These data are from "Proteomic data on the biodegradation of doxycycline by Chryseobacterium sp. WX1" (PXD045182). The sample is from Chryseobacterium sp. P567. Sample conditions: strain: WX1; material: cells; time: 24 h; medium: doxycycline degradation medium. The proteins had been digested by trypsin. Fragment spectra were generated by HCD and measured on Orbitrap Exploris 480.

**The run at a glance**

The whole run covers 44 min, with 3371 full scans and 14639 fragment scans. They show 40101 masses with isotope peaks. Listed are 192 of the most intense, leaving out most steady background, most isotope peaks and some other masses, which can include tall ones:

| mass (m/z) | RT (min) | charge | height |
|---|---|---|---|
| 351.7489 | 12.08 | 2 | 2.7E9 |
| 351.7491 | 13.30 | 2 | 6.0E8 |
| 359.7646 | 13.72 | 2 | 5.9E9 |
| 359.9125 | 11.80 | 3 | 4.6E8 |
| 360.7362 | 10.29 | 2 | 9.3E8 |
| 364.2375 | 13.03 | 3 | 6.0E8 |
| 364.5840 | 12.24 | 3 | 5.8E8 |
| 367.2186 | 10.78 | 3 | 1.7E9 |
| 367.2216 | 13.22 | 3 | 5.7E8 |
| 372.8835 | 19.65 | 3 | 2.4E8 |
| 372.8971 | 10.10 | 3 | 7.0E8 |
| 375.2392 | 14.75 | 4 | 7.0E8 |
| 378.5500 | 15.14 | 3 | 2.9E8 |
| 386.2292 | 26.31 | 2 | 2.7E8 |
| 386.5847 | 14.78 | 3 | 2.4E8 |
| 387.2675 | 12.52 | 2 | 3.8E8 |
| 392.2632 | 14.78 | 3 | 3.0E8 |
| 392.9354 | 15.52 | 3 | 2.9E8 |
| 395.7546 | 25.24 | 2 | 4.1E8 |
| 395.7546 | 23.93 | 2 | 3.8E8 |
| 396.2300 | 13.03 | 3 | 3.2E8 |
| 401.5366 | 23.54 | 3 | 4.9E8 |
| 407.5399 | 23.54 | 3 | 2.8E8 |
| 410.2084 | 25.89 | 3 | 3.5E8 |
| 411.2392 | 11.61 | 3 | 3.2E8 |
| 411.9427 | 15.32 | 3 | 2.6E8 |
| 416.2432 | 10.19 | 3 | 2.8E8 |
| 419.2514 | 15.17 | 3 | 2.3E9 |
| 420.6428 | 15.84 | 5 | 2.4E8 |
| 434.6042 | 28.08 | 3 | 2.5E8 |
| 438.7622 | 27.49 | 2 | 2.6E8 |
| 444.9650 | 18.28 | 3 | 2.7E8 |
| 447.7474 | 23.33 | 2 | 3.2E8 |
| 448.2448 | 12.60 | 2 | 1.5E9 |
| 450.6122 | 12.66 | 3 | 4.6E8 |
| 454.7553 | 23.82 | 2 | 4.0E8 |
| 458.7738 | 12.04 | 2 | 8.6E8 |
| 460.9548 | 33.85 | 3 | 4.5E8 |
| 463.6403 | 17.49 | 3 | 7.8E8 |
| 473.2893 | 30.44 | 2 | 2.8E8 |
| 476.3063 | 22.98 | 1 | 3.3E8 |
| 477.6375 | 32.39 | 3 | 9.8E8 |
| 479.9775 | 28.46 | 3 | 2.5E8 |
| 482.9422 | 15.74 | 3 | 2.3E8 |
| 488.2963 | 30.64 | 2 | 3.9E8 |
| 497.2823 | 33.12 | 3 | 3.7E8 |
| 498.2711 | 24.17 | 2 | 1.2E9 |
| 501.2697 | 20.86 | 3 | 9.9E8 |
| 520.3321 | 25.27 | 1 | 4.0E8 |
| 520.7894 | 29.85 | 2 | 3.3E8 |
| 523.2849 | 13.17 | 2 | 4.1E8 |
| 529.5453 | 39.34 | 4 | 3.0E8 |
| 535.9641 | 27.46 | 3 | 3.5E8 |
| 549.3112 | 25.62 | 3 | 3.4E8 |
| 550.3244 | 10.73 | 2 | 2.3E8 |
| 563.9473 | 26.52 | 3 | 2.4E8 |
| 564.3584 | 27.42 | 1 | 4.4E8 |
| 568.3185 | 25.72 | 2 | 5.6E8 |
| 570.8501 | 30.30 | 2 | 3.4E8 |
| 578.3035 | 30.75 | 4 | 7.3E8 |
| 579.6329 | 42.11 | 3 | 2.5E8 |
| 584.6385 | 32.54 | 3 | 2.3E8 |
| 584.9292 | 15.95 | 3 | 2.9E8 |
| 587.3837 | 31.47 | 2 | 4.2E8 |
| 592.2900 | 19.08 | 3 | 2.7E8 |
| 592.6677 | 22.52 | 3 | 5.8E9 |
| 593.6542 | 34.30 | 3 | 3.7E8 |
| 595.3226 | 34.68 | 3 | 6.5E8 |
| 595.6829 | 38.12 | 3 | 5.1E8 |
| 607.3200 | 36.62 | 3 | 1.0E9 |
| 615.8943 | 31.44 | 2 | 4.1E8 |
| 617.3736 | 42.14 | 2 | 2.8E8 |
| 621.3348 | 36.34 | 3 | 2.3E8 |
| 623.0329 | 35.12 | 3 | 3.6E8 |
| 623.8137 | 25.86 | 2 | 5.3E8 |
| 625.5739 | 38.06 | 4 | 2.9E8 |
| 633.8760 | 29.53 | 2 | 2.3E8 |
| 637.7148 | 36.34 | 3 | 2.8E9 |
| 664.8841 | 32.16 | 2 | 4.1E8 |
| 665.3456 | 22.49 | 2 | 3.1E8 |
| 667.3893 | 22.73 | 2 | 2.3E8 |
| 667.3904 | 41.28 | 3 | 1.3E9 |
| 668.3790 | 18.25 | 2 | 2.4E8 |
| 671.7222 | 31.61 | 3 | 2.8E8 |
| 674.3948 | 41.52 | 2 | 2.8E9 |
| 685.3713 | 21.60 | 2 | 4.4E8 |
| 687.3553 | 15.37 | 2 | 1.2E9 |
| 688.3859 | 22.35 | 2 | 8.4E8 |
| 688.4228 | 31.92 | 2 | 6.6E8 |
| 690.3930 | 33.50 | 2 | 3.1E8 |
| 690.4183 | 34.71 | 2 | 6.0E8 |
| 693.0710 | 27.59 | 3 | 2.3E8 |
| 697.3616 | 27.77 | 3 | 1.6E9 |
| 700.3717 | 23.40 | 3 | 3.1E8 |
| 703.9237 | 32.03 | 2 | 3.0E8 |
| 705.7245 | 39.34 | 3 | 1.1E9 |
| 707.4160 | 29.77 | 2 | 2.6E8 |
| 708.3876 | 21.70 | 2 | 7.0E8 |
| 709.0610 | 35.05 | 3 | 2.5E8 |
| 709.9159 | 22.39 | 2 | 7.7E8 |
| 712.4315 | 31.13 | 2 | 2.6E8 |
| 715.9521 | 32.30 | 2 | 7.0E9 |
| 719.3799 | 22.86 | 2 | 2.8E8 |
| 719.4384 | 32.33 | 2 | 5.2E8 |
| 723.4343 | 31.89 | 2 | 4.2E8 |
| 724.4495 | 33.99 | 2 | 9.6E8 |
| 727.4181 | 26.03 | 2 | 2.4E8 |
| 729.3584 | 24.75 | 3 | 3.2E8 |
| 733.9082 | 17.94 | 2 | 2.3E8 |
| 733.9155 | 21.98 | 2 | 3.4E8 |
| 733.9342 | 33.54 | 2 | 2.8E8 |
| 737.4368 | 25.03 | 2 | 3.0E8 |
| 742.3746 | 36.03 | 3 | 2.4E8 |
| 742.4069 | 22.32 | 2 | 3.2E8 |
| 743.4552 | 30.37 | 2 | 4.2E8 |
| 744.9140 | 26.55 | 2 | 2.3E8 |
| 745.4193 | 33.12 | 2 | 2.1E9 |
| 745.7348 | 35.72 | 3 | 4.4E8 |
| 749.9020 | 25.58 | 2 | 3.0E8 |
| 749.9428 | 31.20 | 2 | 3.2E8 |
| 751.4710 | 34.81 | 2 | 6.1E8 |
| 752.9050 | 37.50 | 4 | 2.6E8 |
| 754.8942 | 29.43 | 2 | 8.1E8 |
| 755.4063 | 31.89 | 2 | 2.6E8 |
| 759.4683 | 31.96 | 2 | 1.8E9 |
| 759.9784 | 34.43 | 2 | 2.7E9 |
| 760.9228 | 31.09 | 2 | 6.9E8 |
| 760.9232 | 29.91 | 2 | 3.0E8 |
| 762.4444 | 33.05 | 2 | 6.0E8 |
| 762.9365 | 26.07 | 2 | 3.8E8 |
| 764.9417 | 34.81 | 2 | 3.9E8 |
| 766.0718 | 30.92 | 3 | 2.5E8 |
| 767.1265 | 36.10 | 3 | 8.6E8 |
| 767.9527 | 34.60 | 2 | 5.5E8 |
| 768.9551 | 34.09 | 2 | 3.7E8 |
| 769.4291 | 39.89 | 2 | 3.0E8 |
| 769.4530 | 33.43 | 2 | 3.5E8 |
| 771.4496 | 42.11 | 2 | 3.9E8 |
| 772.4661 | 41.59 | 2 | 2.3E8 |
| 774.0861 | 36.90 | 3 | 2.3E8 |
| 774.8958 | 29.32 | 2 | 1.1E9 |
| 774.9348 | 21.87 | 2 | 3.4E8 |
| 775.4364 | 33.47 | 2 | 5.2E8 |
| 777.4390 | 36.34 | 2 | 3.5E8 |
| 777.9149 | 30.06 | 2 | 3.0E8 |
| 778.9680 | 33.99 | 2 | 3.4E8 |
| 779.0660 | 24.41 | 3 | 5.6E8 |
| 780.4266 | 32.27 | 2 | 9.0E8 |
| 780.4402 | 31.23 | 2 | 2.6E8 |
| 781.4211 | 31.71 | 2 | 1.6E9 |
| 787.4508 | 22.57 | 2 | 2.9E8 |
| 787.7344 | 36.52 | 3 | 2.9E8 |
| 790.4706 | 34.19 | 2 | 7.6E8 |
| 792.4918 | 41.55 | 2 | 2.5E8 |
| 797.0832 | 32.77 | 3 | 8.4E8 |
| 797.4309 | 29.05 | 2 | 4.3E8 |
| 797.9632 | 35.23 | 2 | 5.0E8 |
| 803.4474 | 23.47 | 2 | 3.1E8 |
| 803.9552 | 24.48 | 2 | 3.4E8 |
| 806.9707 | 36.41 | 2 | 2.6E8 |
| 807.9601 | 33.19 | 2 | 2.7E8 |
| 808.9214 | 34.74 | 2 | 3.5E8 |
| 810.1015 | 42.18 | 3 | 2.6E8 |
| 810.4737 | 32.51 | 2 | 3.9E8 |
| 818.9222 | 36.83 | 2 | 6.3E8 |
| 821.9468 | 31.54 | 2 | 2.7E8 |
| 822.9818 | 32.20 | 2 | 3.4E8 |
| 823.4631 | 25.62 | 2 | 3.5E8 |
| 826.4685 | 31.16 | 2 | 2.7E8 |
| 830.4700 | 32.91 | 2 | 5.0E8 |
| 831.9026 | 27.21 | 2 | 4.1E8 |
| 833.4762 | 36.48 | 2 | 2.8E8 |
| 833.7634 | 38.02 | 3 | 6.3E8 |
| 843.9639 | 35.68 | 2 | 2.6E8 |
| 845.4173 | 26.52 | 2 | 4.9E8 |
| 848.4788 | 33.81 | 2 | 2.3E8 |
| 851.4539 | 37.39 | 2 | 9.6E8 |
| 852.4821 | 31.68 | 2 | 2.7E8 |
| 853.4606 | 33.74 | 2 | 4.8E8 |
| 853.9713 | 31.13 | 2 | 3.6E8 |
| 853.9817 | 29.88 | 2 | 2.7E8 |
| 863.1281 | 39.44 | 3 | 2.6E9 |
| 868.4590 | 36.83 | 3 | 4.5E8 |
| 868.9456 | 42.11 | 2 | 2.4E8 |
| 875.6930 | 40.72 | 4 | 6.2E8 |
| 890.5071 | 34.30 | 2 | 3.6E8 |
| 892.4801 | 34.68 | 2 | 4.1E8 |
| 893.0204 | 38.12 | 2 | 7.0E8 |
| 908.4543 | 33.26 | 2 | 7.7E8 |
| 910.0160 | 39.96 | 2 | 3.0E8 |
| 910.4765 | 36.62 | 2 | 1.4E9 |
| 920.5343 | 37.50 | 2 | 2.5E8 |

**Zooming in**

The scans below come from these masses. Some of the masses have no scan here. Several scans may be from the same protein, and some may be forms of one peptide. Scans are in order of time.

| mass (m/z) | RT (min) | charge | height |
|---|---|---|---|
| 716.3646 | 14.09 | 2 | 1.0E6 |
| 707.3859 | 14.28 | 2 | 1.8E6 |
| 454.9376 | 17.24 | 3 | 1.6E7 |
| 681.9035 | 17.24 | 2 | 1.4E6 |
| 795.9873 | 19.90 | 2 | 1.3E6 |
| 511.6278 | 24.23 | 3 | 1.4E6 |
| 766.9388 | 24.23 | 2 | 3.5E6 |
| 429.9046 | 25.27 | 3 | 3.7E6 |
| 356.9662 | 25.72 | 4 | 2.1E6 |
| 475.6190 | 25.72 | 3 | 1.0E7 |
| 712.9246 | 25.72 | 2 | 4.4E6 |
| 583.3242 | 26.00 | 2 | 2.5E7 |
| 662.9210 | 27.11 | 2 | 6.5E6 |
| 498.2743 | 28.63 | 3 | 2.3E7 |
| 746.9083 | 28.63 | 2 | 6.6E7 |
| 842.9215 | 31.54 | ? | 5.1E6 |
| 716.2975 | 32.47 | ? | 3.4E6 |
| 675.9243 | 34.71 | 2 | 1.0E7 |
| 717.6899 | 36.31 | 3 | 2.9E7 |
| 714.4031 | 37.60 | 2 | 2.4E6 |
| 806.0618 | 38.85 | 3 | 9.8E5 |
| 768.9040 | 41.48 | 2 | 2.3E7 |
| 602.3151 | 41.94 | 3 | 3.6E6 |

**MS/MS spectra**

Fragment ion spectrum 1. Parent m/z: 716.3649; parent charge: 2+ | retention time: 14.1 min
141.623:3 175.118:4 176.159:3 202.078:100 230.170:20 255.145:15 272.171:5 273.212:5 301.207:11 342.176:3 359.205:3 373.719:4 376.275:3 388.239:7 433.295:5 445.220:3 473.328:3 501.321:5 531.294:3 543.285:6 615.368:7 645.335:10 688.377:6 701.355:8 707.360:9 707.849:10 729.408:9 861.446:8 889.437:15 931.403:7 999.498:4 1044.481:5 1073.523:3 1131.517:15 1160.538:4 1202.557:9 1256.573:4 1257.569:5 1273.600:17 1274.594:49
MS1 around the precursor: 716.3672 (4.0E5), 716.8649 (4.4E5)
Possible sequences:
1) (+229.16)-ASLNNC(+57.02)PSSPR: 99%
Source protein: Large ribosomal subunit protein uL22 (rplV, A0A0N0ZX59, Chryseobacterium indologenes)
Assignments:
y1 175.118
y2 272.171
y3 359.205
y5 543.285
y8 931.403
y9 1044.481
y10 1131.517
b1 301.207
b2 388.239
b3 501.321
b4 615.368
b5 729.408
b6 889.437
b8 1073.523
b9 1160.538
y2-NH3 255.145
y3-NH3 342.176
a1 273.212
a3 473.328
a6 861.446
prec-H2O++ 707.360
prec-NH3++ 707.849
tag ion 230.170

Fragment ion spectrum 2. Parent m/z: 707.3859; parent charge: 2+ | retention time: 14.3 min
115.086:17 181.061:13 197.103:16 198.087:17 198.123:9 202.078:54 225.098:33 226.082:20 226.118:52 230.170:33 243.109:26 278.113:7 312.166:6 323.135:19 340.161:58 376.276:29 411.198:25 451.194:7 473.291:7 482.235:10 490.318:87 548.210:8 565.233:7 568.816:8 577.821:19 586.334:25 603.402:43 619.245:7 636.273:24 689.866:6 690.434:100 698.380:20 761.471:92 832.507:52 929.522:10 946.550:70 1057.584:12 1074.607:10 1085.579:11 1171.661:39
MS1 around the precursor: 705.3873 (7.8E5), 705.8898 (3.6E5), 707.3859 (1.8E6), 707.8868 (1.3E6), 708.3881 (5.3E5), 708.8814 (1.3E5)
Possible sequences:
1) QNPQNAASINK(+229.16): 99%
Source protein: Aminopeptidase N (EU348_04220, A0A411DJC4, Chryseobacterium indologenes)
Assignments:
y1 376.276
y2 490.318
y3 603.402
y4 690.434
y5 761.471
y6 832.507
y7 946.550
y8 1074.607
y9 1171.661
y9++ 586.334
b2 243.109
b3 340.161
y2-NH3 473.291
y7-NH3 929.522
y8-NH3 1057.584
y9-NH3++ 577.821
b2-H2O 225.098
b2-NH3 226.082
b3-NH3 323.135
b4-NH3 451.194
b5-NH3 565.233
b6-NH3 636.273
a3 312.166
prec-H2O++ 698.380
internal-PQ-CO 198.123
internal-PQ 226.118
internal-PQNA 411.198
internal-PQNAA 482.235
tag ion 230.170

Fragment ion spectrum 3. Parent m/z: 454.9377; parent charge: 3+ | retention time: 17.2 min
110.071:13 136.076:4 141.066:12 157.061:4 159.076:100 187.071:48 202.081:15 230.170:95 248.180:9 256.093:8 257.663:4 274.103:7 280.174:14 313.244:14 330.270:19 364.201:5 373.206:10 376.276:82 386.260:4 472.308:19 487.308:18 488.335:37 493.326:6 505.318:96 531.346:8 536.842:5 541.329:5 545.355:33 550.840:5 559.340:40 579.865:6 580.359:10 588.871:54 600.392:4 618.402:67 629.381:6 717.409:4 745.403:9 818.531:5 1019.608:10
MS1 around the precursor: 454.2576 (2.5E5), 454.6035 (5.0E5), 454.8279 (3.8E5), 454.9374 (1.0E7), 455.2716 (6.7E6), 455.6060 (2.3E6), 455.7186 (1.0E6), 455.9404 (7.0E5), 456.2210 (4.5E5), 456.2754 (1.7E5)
Possible sequences:
1) DASNK(+229.16)LEK(+229.16): 99%
Source protein: Large ribosomal subunit protein uL22 (rplV, A0A0N0ZX59, Chryseobacterium indologenes)
Assignments:
y1 376.276
y2 505.318
y3 618.402
y4++ 488.335
y5++ 545.355
y6++ 588.871
b2 187.071
b3 274.103
b5 745.403
b5++ 373.206
y2-H2O 487.308
y3-H2O 600.392
y5-NH3++ 536.842
y6-H2O++ 579.865
y6-NH3++ 580.359
b3-H2O 256.093
b5-H2O++ 364.201
a2 159.076
a5 717.409
internal-SN 202.081
internal-NK(+229.16) 472.308
internal-SNK(+229.16)-H2O 541.329
internal-SNK(+229.16) 559.340
tag ion 230.170

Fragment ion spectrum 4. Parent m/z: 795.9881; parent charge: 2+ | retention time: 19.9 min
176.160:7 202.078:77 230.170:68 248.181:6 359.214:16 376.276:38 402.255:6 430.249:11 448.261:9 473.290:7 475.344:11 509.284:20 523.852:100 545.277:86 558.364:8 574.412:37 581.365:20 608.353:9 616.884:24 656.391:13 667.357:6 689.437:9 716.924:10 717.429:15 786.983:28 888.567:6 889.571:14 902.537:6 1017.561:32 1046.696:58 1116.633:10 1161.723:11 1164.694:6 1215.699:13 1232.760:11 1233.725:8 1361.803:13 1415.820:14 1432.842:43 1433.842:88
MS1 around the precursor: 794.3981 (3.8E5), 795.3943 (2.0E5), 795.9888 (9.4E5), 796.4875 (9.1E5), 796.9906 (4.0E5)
Possible sequences:
1) (+229.16)-EAN(+0.98)K(+229.16)DVVK(+229.16): 99%
Source protein: Large ribosomal subunit protein uL22 (rplV, A0A0N0ZX59, Chryseobacterium indologenes)
Assignments:
y1 376.276
y2 475.344
y3 574.412
y4 689.437
y5 1046.696
y5++ 523.852
y6 1161.723
y6++ 581.365
y7 1232.760
y7++ 616.884
b1 359.214
b2 430.249
b3 545.277
b4 902.537
b5 1017.561
b5++ 509.284
b6 1116.633
b7 1215.699
b7++ 608.353
a2 402.255
prec-H2O++ 786.983
internal-N(+0.98)K(+229.16) 473.290
tag ion 230.170

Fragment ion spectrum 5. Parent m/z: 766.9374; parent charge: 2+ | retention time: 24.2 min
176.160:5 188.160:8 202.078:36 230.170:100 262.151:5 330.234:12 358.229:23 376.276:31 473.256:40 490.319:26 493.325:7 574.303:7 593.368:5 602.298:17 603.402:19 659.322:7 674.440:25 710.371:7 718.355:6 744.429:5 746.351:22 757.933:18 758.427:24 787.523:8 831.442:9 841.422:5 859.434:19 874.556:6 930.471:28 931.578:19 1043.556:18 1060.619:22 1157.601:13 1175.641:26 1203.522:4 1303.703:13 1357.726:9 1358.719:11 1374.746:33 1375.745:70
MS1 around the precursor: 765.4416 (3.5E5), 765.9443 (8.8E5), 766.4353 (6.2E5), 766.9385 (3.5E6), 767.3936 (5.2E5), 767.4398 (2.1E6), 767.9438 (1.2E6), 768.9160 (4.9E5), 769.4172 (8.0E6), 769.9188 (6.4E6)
Possible sequences:
1) (+229.16)-QDEGSIALNK(+229.16): 99%
Source protein: VWA domain-containing protein (EU348_14485, A0A411DU82, Chryseobacterium indologenes)
Assignments:
y1 376.276
y2 490.319
y3 603.402
y4 674.440
y5 787.523
y6 874.556
y7 931.578
y8 1060.619
y9 1175.641
b1 358.229
b2 473.256
b3 602.298
b4 659.322
b5 746.351
b6 859.434
b7 930.471
b8 1043.556
b9 1157.601
b6-H2O 841.422
a1 330.234
a3 574.303
a5 718.355
a6 831.442
prec-H2O++ 757.933
prec-NH3++ 758.427
tag ion 230.170

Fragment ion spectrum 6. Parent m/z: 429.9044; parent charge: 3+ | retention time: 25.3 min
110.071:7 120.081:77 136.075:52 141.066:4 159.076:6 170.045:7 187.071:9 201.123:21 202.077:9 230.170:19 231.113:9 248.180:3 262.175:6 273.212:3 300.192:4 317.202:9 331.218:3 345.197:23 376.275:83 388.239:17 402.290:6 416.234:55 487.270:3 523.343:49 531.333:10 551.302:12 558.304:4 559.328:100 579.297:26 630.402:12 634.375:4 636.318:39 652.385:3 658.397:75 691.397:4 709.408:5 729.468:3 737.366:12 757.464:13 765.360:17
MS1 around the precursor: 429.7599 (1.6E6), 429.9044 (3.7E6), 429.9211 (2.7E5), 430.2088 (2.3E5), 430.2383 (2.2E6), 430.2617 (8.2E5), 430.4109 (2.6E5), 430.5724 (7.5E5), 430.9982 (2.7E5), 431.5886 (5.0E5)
Possible sequences:
1) (+229.16)-DAYGEFK(+229.16): 98%
Source protein: a variant or close relative of M1 family peptidase (EU348_18070, A0A411DRJ7, Chryseobacterium indologenes)
Assignments:
y1 376.275
y2 523.343
y2++ 262.175
y3 652.385
y4 709.408
b1 345.197
b2 416.234
b3 579.297
b4 636.318
b5 765.360
y3-H2O 634.375
y4-H2O 691.397
a1 317.202
a2 388.239
a3 551.302
a5 737.366
internal-GE-CO 159.076
internal-GE 187.071
immonium F 120.081
immonium Y 136.075
tag ion 230.170

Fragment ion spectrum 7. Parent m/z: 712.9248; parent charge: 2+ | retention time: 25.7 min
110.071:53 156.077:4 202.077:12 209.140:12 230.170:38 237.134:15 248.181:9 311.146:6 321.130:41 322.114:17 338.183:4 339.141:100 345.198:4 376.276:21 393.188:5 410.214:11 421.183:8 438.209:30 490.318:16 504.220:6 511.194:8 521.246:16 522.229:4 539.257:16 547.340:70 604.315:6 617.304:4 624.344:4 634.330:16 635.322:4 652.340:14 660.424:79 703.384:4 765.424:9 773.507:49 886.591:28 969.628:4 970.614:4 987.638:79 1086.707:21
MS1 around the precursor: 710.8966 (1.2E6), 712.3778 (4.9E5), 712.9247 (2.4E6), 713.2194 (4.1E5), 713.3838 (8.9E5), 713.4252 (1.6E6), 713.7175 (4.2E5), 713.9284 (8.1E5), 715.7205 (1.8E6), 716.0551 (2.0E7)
Possible sequences:
1) SNHVTLILGNK(+229.16): 99%
Source protein: Large ribosomal subunit protein uL22 (rplV, A0A0N0ZX59, Chryseobacterium indologenes)
Assignments:
y1 376.276
y2 490.318
y3 547.340
y4 660.424
y5 773.507
y6 886.591
y7 987.638
y8 1086.707
b3 339.141
b4 438.209
b5 539.257
b6 652.340
b7 765.424
y7-H2O 969.628
y7-NH3 970.614
b3-H2O 321.130
b3-NH3 322.114
b4-NH3 421.183
b5-H2O 521.246
b5-NH3 522.229
b6-H2O 634.330
a3 311.146
a4 410.214
a6 624.344
internal-HV-CO 209.140
internal-HV 237.134
internal-HVT 338.183
immonium H 110.071
tag ion 230.170

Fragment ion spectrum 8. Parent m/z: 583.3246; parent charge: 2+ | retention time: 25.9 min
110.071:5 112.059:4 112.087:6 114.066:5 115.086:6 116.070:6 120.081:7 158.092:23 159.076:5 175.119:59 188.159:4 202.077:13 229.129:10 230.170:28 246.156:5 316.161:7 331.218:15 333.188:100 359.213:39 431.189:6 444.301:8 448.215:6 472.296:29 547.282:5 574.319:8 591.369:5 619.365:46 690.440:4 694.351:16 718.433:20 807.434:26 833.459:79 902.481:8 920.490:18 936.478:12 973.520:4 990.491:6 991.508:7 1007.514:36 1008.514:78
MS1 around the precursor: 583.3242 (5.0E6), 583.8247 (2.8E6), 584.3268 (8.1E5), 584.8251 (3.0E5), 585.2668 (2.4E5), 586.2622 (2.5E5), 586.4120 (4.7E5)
Possible sequences:
1) (+229.16)-EIFVDSAR: 99%
Source protein: Large ribosomal subunit protein uL22 (rplV, A0A0N0ZX59, Chryseobacterium indologenes)
Assignments:
y1 175.119
y2 246.156
y3 333.188
y4 448.215
y5 547.282
y6 694.351
y7 807.434
b1 359.213
b2 472.296
b3 619.365
b4 718.433
b5 833.459
b6 920.490
y1-NH3 158.092
y2-NH3 229.129
y3-NH3 316.161
y4-NH3 431.189
b6-H2O 902.481
b7-H2O 973.520
a1 331.218
a2 444.301
a3 591.369
a4 690.440
prec-H2O++ 574.319
internal-SA 159.076
immonium R-NH3 112.087
immonium F 120.081
tag ion 230.170

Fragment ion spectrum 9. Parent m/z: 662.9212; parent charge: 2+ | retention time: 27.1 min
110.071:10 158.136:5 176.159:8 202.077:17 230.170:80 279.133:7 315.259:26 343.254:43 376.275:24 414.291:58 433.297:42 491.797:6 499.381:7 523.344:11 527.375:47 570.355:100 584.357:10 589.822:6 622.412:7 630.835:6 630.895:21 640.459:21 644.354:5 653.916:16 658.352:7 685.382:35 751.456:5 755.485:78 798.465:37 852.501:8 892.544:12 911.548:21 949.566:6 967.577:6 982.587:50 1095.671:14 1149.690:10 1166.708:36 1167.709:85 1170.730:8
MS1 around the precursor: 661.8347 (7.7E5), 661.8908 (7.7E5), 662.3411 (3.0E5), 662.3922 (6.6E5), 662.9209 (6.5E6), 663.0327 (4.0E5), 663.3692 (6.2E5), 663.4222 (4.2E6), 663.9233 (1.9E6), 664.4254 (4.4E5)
Possible sequences:
1) (+229.16)-IAIIDHGK(+229.16): 99%
Source protein: ABC transporter ATP-binding protein (EU348_12840, A0A411DNS0, Chryseobacterium indologenes)
Assignments:
y1 376.275
y2 433.297
y3 570.355
y4 685.382
y5 798.465
y6 911.548
y7 982.587
y7++ 491.797
b1 343.254
b2 414.291
b3 527.375
b4 640.459
b5 755.485
b6 892.544
b7 949.566
a1 315.259
a3 499.381
prec-H2O++ 653.916
immonium H 110.071
tag ion 230.170

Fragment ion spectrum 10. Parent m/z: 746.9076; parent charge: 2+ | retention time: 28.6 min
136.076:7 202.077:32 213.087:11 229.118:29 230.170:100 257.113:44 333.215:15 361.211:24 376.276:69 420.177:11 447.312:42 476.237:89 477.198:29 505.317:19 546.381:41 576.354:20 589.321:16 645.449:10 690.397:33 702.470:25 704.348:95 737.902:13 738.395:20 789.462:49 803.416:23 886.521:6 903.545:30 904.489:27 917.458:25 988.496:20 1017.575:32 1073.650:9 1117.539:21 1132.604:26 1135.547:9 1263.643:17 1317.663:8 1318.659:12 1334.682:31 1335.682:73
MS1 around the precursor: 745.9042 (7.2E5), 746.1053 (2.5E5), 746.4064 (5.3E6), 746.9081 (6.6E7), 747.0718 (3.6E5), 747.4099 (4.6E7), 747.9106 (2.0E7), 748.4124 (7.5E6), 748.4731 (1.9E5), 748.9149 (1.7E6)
Possible sequences:
1) (+229.16)-MDIDVNAEK(+229.16): 99%
Source protein: M1 family peptidase (EU348_18070, A0A411DRJ7, Chryseobacterium indologenes)
Assignments:
y1 376.276
y2 505.317
y3 576.354
y4 690.397
y5 789.462
y6 904.489
y7 1017.575
y8 1132.604
b1 361.211
b2 476.237
b3 589.321
b4 704.348
b5 803.416
b6 917.458
b7 988.496
b8 1117.539
a1 333.215
prec-H2O++ 737.902
prec-NH3++ 738.395
internal-DI 229.118
tag ion 230.170

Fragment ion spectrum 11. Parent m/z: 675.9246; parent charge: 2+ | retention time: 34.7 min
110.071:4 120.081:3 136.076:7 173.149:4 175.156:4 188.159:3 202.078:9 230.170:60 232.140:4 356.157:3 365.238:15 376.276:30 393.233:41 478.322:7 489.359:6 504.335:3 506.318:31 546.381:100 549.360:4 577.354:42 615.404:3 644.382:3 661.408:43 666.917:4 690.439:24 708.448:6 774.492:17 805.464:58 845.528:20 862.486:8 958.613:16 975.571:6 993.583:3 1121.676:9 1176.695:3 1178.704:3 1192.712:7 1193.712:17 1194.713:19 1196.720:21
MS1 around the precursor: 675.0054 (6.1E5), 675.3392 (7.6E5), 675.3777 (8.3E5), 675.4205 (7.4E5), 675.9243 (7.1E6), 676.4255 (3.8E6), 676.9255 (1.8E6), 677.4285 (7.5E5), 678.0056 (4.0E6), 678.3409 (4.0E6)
Possible sequences:
1) (+229.16)-YLALN(+0.98)GIK(+229.16): 99%
Source protein: Aminopeptidase N (EU348_04220, A0A411DJC4, Chryseobacterium indologenes)
Assignments:
y1 376.276
y2 489.359
y3 546.381
y4 661.408
y5 774.492
y6 845.528
y7 958.613
b1 393.233
b2 506.318
b3 577.354
b4 690.439
b5 805.464
b6 862.486
b7 975.571
y4-NH3 644.382
a1 365.238
a2 478.322
a3 549.360
prec-H2O++ 666.917
immonium Y 136.076
tag ion 230.170

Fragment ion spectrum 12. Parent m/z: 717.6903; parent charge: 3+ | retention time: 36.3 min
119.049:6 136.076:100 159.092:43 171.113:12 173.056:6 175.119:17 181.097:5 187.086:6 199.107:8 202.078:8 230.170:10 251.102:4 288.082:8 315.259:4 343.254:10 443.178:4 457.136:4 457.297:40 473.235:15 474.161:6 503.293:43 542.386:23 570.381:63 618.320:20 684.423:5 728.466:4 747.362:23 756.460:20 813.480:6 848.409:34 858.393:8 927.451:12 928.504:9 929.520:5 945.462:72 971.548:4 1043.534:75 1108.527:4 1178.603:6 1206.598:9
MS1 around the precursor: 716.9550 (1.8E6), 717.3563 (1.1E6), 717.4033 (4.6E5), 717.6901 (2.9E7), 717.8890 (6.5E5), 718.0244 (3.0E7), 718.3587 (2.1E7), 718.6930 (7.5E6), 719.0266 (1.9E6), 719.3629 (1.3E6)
Possible sequences:
1) (+229.16)-LNIWGDDYPTEDGTAVR: 99%
Source protein: UDP-glucose 4-epimerase (galE, A0A411DM85, Chryseobacterium indologenes)
Assignments:
y1 175.119
y5 503.293
y6 618.320
y7 747.362
y8 848.409
y9 945.462
y9++ 473.235
y10 1108.527
b1 343.254
b2 457.297
b3 570.381
b4 756.460
b5 813.480
b6 928.504
b7 1043.534
b8 1206.598
y9-H2O 927.451
a1 315.259
a3 542.386
a4 728.466
a8 1178.603
internal-AV 171.113
internal-GD 173.056
internal-PT-H2O 181.097
internal-PT 199.107
internal-GDD 288.082
internal-PTED 443.178
internal-WGDD 474.161
immonium Y 136.076
immonium W 159.092
tag ion 230.170

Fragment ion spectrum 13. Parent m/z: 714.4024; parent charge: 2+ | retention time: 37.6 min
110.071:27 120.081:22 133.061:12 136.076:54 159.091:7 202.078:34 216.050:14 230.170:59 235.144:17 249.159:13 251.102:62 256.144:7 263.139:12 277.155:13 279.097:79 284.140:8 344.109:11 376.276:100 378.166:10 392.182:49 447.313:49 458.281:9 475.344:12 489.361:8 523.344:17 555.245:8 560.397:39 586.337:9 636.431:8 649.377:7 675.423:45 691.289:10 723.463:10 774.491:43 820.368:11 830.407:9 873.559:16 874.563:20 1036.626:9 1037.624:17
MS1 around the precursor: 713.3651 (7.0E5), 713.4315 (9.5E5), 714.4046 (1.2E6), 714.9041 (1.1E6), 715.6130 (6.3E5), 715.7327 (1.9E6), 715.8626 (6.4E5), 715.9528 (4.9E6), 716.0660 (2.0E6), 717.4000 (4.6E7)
Possible sequences:
1) DYIYVVDLAK(+229.16): 99%
Source protein: UDP-glucose 4-epimerase (galE, A0A411DM85, Chryseobacterium indologenes)
Assignments:
y1 376.276
y2 447.313
y3 560.397
y4 675.423
y5 774.491
y6 873.559
y7 1036.626
b2 279.097
b3 392.182
b4 555.245
a2 251.102
internal-YV-CO 235.144
internal-YI-CO 249.159
internal-YV 263.139
internal-YI 277.155
immonium Y 136.076
tag ion 230.170

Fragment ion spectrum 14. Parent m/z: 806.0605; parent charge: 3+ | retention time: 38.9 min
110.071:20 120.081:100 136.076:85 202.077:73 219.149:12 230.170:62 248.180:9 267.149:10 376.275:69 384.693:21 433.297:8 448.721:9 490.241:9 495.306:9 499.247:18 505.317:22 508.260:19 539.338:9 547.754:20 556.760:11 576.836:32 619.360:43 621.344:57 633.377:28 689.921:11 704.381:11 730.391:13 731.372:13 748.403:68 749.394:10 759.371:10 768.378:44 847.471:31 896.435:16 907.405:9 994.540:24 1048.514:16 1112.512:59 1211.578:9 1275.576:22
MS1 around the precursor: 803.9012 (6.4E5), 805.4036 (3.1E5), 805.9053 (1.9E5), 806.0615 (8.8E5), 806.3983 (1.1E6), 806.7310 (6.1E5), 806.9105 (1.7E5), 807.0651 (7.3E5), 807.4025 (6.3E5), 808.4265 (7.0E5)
Possible sequences:
1) (+229.16)-DYIM(+15.99)QTDYFFVENEK(+229.16): 99%
Source protein: a variant or close relative of SAM-dependent methyltransferase (EG352_00020, A0AAD0YRS7, Chryseobacterium indologenes)
Assignments:
y1 376.275
y2 505.317
y3 619.360
y4 748.403
y5 847.471
y6 994.540
b2 508.260
b3 621.344
b4 768.378
b5 896.435
b7 1112.512
b8 1275.576
y4-H2O 730.391
y4-NH3 731.372
b4-CH4SO 704.381
b7-CH4SO 1048.514
b8-CH4SO 1211.578
immonium F 120.081
immonium Y 136.076
tag ion 230.170

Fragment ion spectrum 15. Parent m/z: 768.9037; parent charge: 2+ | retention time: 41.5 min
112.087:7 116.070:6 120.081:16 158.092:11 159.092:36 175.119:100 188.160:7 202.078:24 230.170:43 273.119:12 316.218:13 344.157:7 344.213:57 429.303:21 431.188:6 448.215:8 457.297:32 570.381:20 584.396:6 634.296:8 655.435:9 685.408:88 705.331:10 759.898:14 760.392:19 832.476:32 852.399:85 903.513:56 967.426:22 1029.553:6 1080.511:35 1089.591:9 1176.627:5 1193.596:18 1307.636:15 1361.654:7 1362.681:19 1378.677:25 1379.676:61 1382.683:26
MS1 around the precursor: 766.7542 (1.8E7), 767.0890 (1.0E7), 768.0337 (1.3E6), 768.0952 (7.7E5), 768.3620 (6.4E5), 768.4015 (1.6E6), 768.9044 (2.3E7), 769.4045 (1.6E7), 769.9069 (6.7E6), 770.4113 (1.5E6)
Possible sequences:
1) (+229.16)-NILDFAWSADR: 99%
Source protein: M1 family peptidase (EU348_18070, A0A411DRJ7, Chryseobacterium indologenes)
Assignments:
y1 175.119
y4 448.215
y5 634.296
y6 705.331
y7 852.399
y8 967.426
y9 1080.511
y10 1193.596
b1 344.213
b2 457.297
b3 570.381
b4 685.408
b5 832.476
b6 903.513
b7 1089.591
b8 1176.627
b10 1362.681
y1-NH3 158.092
y2-NH3 273.119
y3-NH3 344.157
y4-NH3 431.188
a1 316.218
a2 429.303
prec-H2O++ 759.898
prec-NH3++ 760.392
immonium R-NH3 112.087
immonium F 120.081
immonium W 159.092
tag ion 230.170

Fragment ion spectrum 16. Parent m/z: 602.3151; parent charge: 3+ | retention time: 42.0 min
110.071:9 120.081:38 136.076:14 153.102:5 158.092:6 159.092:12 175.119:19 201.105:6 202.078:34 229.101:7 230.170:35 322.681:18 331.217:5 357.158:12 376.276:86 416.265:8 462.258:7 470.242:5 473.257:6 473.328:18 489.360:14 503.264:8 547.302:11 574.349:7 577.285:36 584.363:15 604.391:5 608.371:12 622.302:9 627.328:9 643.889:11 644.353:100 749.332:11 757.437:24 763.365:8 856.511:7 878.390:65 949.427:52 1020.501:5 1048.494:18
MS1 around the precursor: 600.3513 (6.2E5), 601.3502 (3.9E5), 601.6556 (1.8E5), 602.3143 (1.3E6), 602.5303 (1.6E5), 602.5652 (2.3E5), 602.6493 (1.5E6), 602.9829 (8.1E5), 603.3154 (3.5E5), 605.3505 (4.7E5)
Possible sequences:
1) (+229.16)-TMDWDAVIPMQIR: 99%
Source protein: M1 family peptidase (EU348_18070, A0A411DRJ7, Chryseobacterium indologenes)
Assignments:
y1 175.119
y3 416.265
y4 547.302
y5 644.353
y5++ 322.681
y6 757.437
y7 856.511
b1 331.217
b2 462.258
b3 577.285
b4 763.365
b5 878.390
b6 949.427
b7 1048.494
y1-NH3 158.092
y5-NH3 627.328
a7 1020.501
internal-PM-CO 201.105
internal-PM 229.101
internal-PMQ 357.158
internal-IPMQ 470.242
immonium W 159.092
tag ion 230.170

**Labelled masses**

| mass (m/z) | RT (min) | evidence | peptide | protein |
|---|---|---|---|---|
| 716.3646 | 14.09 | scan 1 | (+229.16)-ASLNNC(+57.02)PSSPR | rplV |
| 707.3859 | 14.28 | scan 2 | QNPQNAASINK(+229.16) | Aminopeptidase N (A0A411DJC4) |
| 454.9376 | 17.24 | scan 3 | DASNK(+229.16)LEK(+229.16) | rplV |
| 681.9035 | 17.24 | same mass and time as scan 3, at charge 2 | DASNK(+229.16)LEK(+229.16) | rplV |
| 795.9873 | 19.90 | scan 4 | (+229.16)-EAN(+0.98)K(+229.16)DVVK(+229.16) | rplV |
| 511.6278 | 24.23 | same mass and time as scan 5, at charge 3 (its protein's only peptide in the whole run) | (+229.16)-QDEGSIALNK(+229.16) | VWA domain-containing protein (A0A411DU82) (rests on one peptide) |
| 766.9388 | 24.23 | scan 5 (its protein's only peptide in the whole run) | (+229.16)-QDEGSIALNK(+229.16) | VWA domain-containing protein (A0A411DU82) (rests on one peptide) |
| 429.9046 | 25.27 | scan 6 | (+229.16)-DAYGEFK(+229.16) | a variant or close relative of M1 family peptidase (A0A411DRJ7) |
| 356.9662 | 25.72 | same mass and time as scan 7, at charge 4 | SNHVTLILGNK(+229.16) | rplV |
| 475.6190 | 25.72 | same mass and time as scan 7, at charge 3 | SNHVTLILGNK(+229.16) | rplV |
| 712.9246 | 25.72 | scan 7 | SNHVTLILGNK(+229.16) | rplV |
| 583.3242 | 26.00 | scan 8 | (+229.16)-EIFVDSAR | rplV |
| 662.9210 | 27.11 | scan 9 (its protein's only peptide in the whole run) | (+229.16)-IAIIDHGK(+229.16) | ABC transporter ATP-binding protein (A0A411DNS0) (rests on one peptide) |
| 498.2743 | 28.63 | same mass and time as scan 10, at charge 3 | (+229.16)-MDIDVNAEK(+229.16) | M1 family peptidase (A0A411DRJ7) |
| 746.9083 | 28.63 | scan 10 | (+229.16)-MDIDVNAEK(+229.16) | M1 family peptidase (A0A411DRJ7) |
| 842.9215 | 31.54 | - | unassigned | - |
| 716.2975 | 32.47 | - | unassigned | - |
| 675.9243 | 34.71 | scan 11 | (+229.16)-YLALN(+0.98)GIK(+229.16) | Aminopeptidase N (A0A411DJC4) |
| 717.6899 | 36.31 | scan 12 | (+229.16)-LNIWGDDYPTEDGTAVR | galE |
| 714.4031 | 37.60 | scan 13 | DYIYVVDLAK(+229.16) | galE |
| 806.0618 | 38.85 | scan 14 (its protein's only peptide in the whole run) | (+229.16)-DYIM(+15.99)QTDYFFVENEK(+229.16) | a variant or close relative of SAM-dependent methyltransferase (A0AAD0YRS7) (rests on one peptide) |
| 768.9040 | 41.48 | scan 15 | (+229.16)-NILDFAWSADR | M1 family peptidase (A0A411DRJ7) |
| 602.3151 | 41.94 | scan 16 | (+229.16)-TMDWDAVIPMQIR | M1 family peptidase (A0A411DRJ7) |

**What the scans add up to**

- Scans 1, 3, 4, 7 and 8: 5 peptides of Large ribosomal subunit protein uL22 (rplV, A0A0N0ZX59, Chryseobacterium indologenes). These scans cover residues 14-32, 59-66, 93-100 and 120-130 of its 132 residues.
- Scans 2 and 11: 2 peptides of Aminopeptidase N (EU348_04220, A0A411DJC4, Chryseobacterium indologenes). These scans cover residues 586-593 and 813-823 of its 836 residues.
- Scans 6, 10, 15 and 16: 4 peptides of M1 family peptidase (EU348_18070, A0A411DRJ7, Chryseobacterium indologenes) or of its close relatives.
- Scans 12 and 13: 2 peptides of UDP-glucose 4-epimerase (galE, A0A411DM85, Chryseobacterium indologenes). These scans cover residues 214-240 of its 340 residues.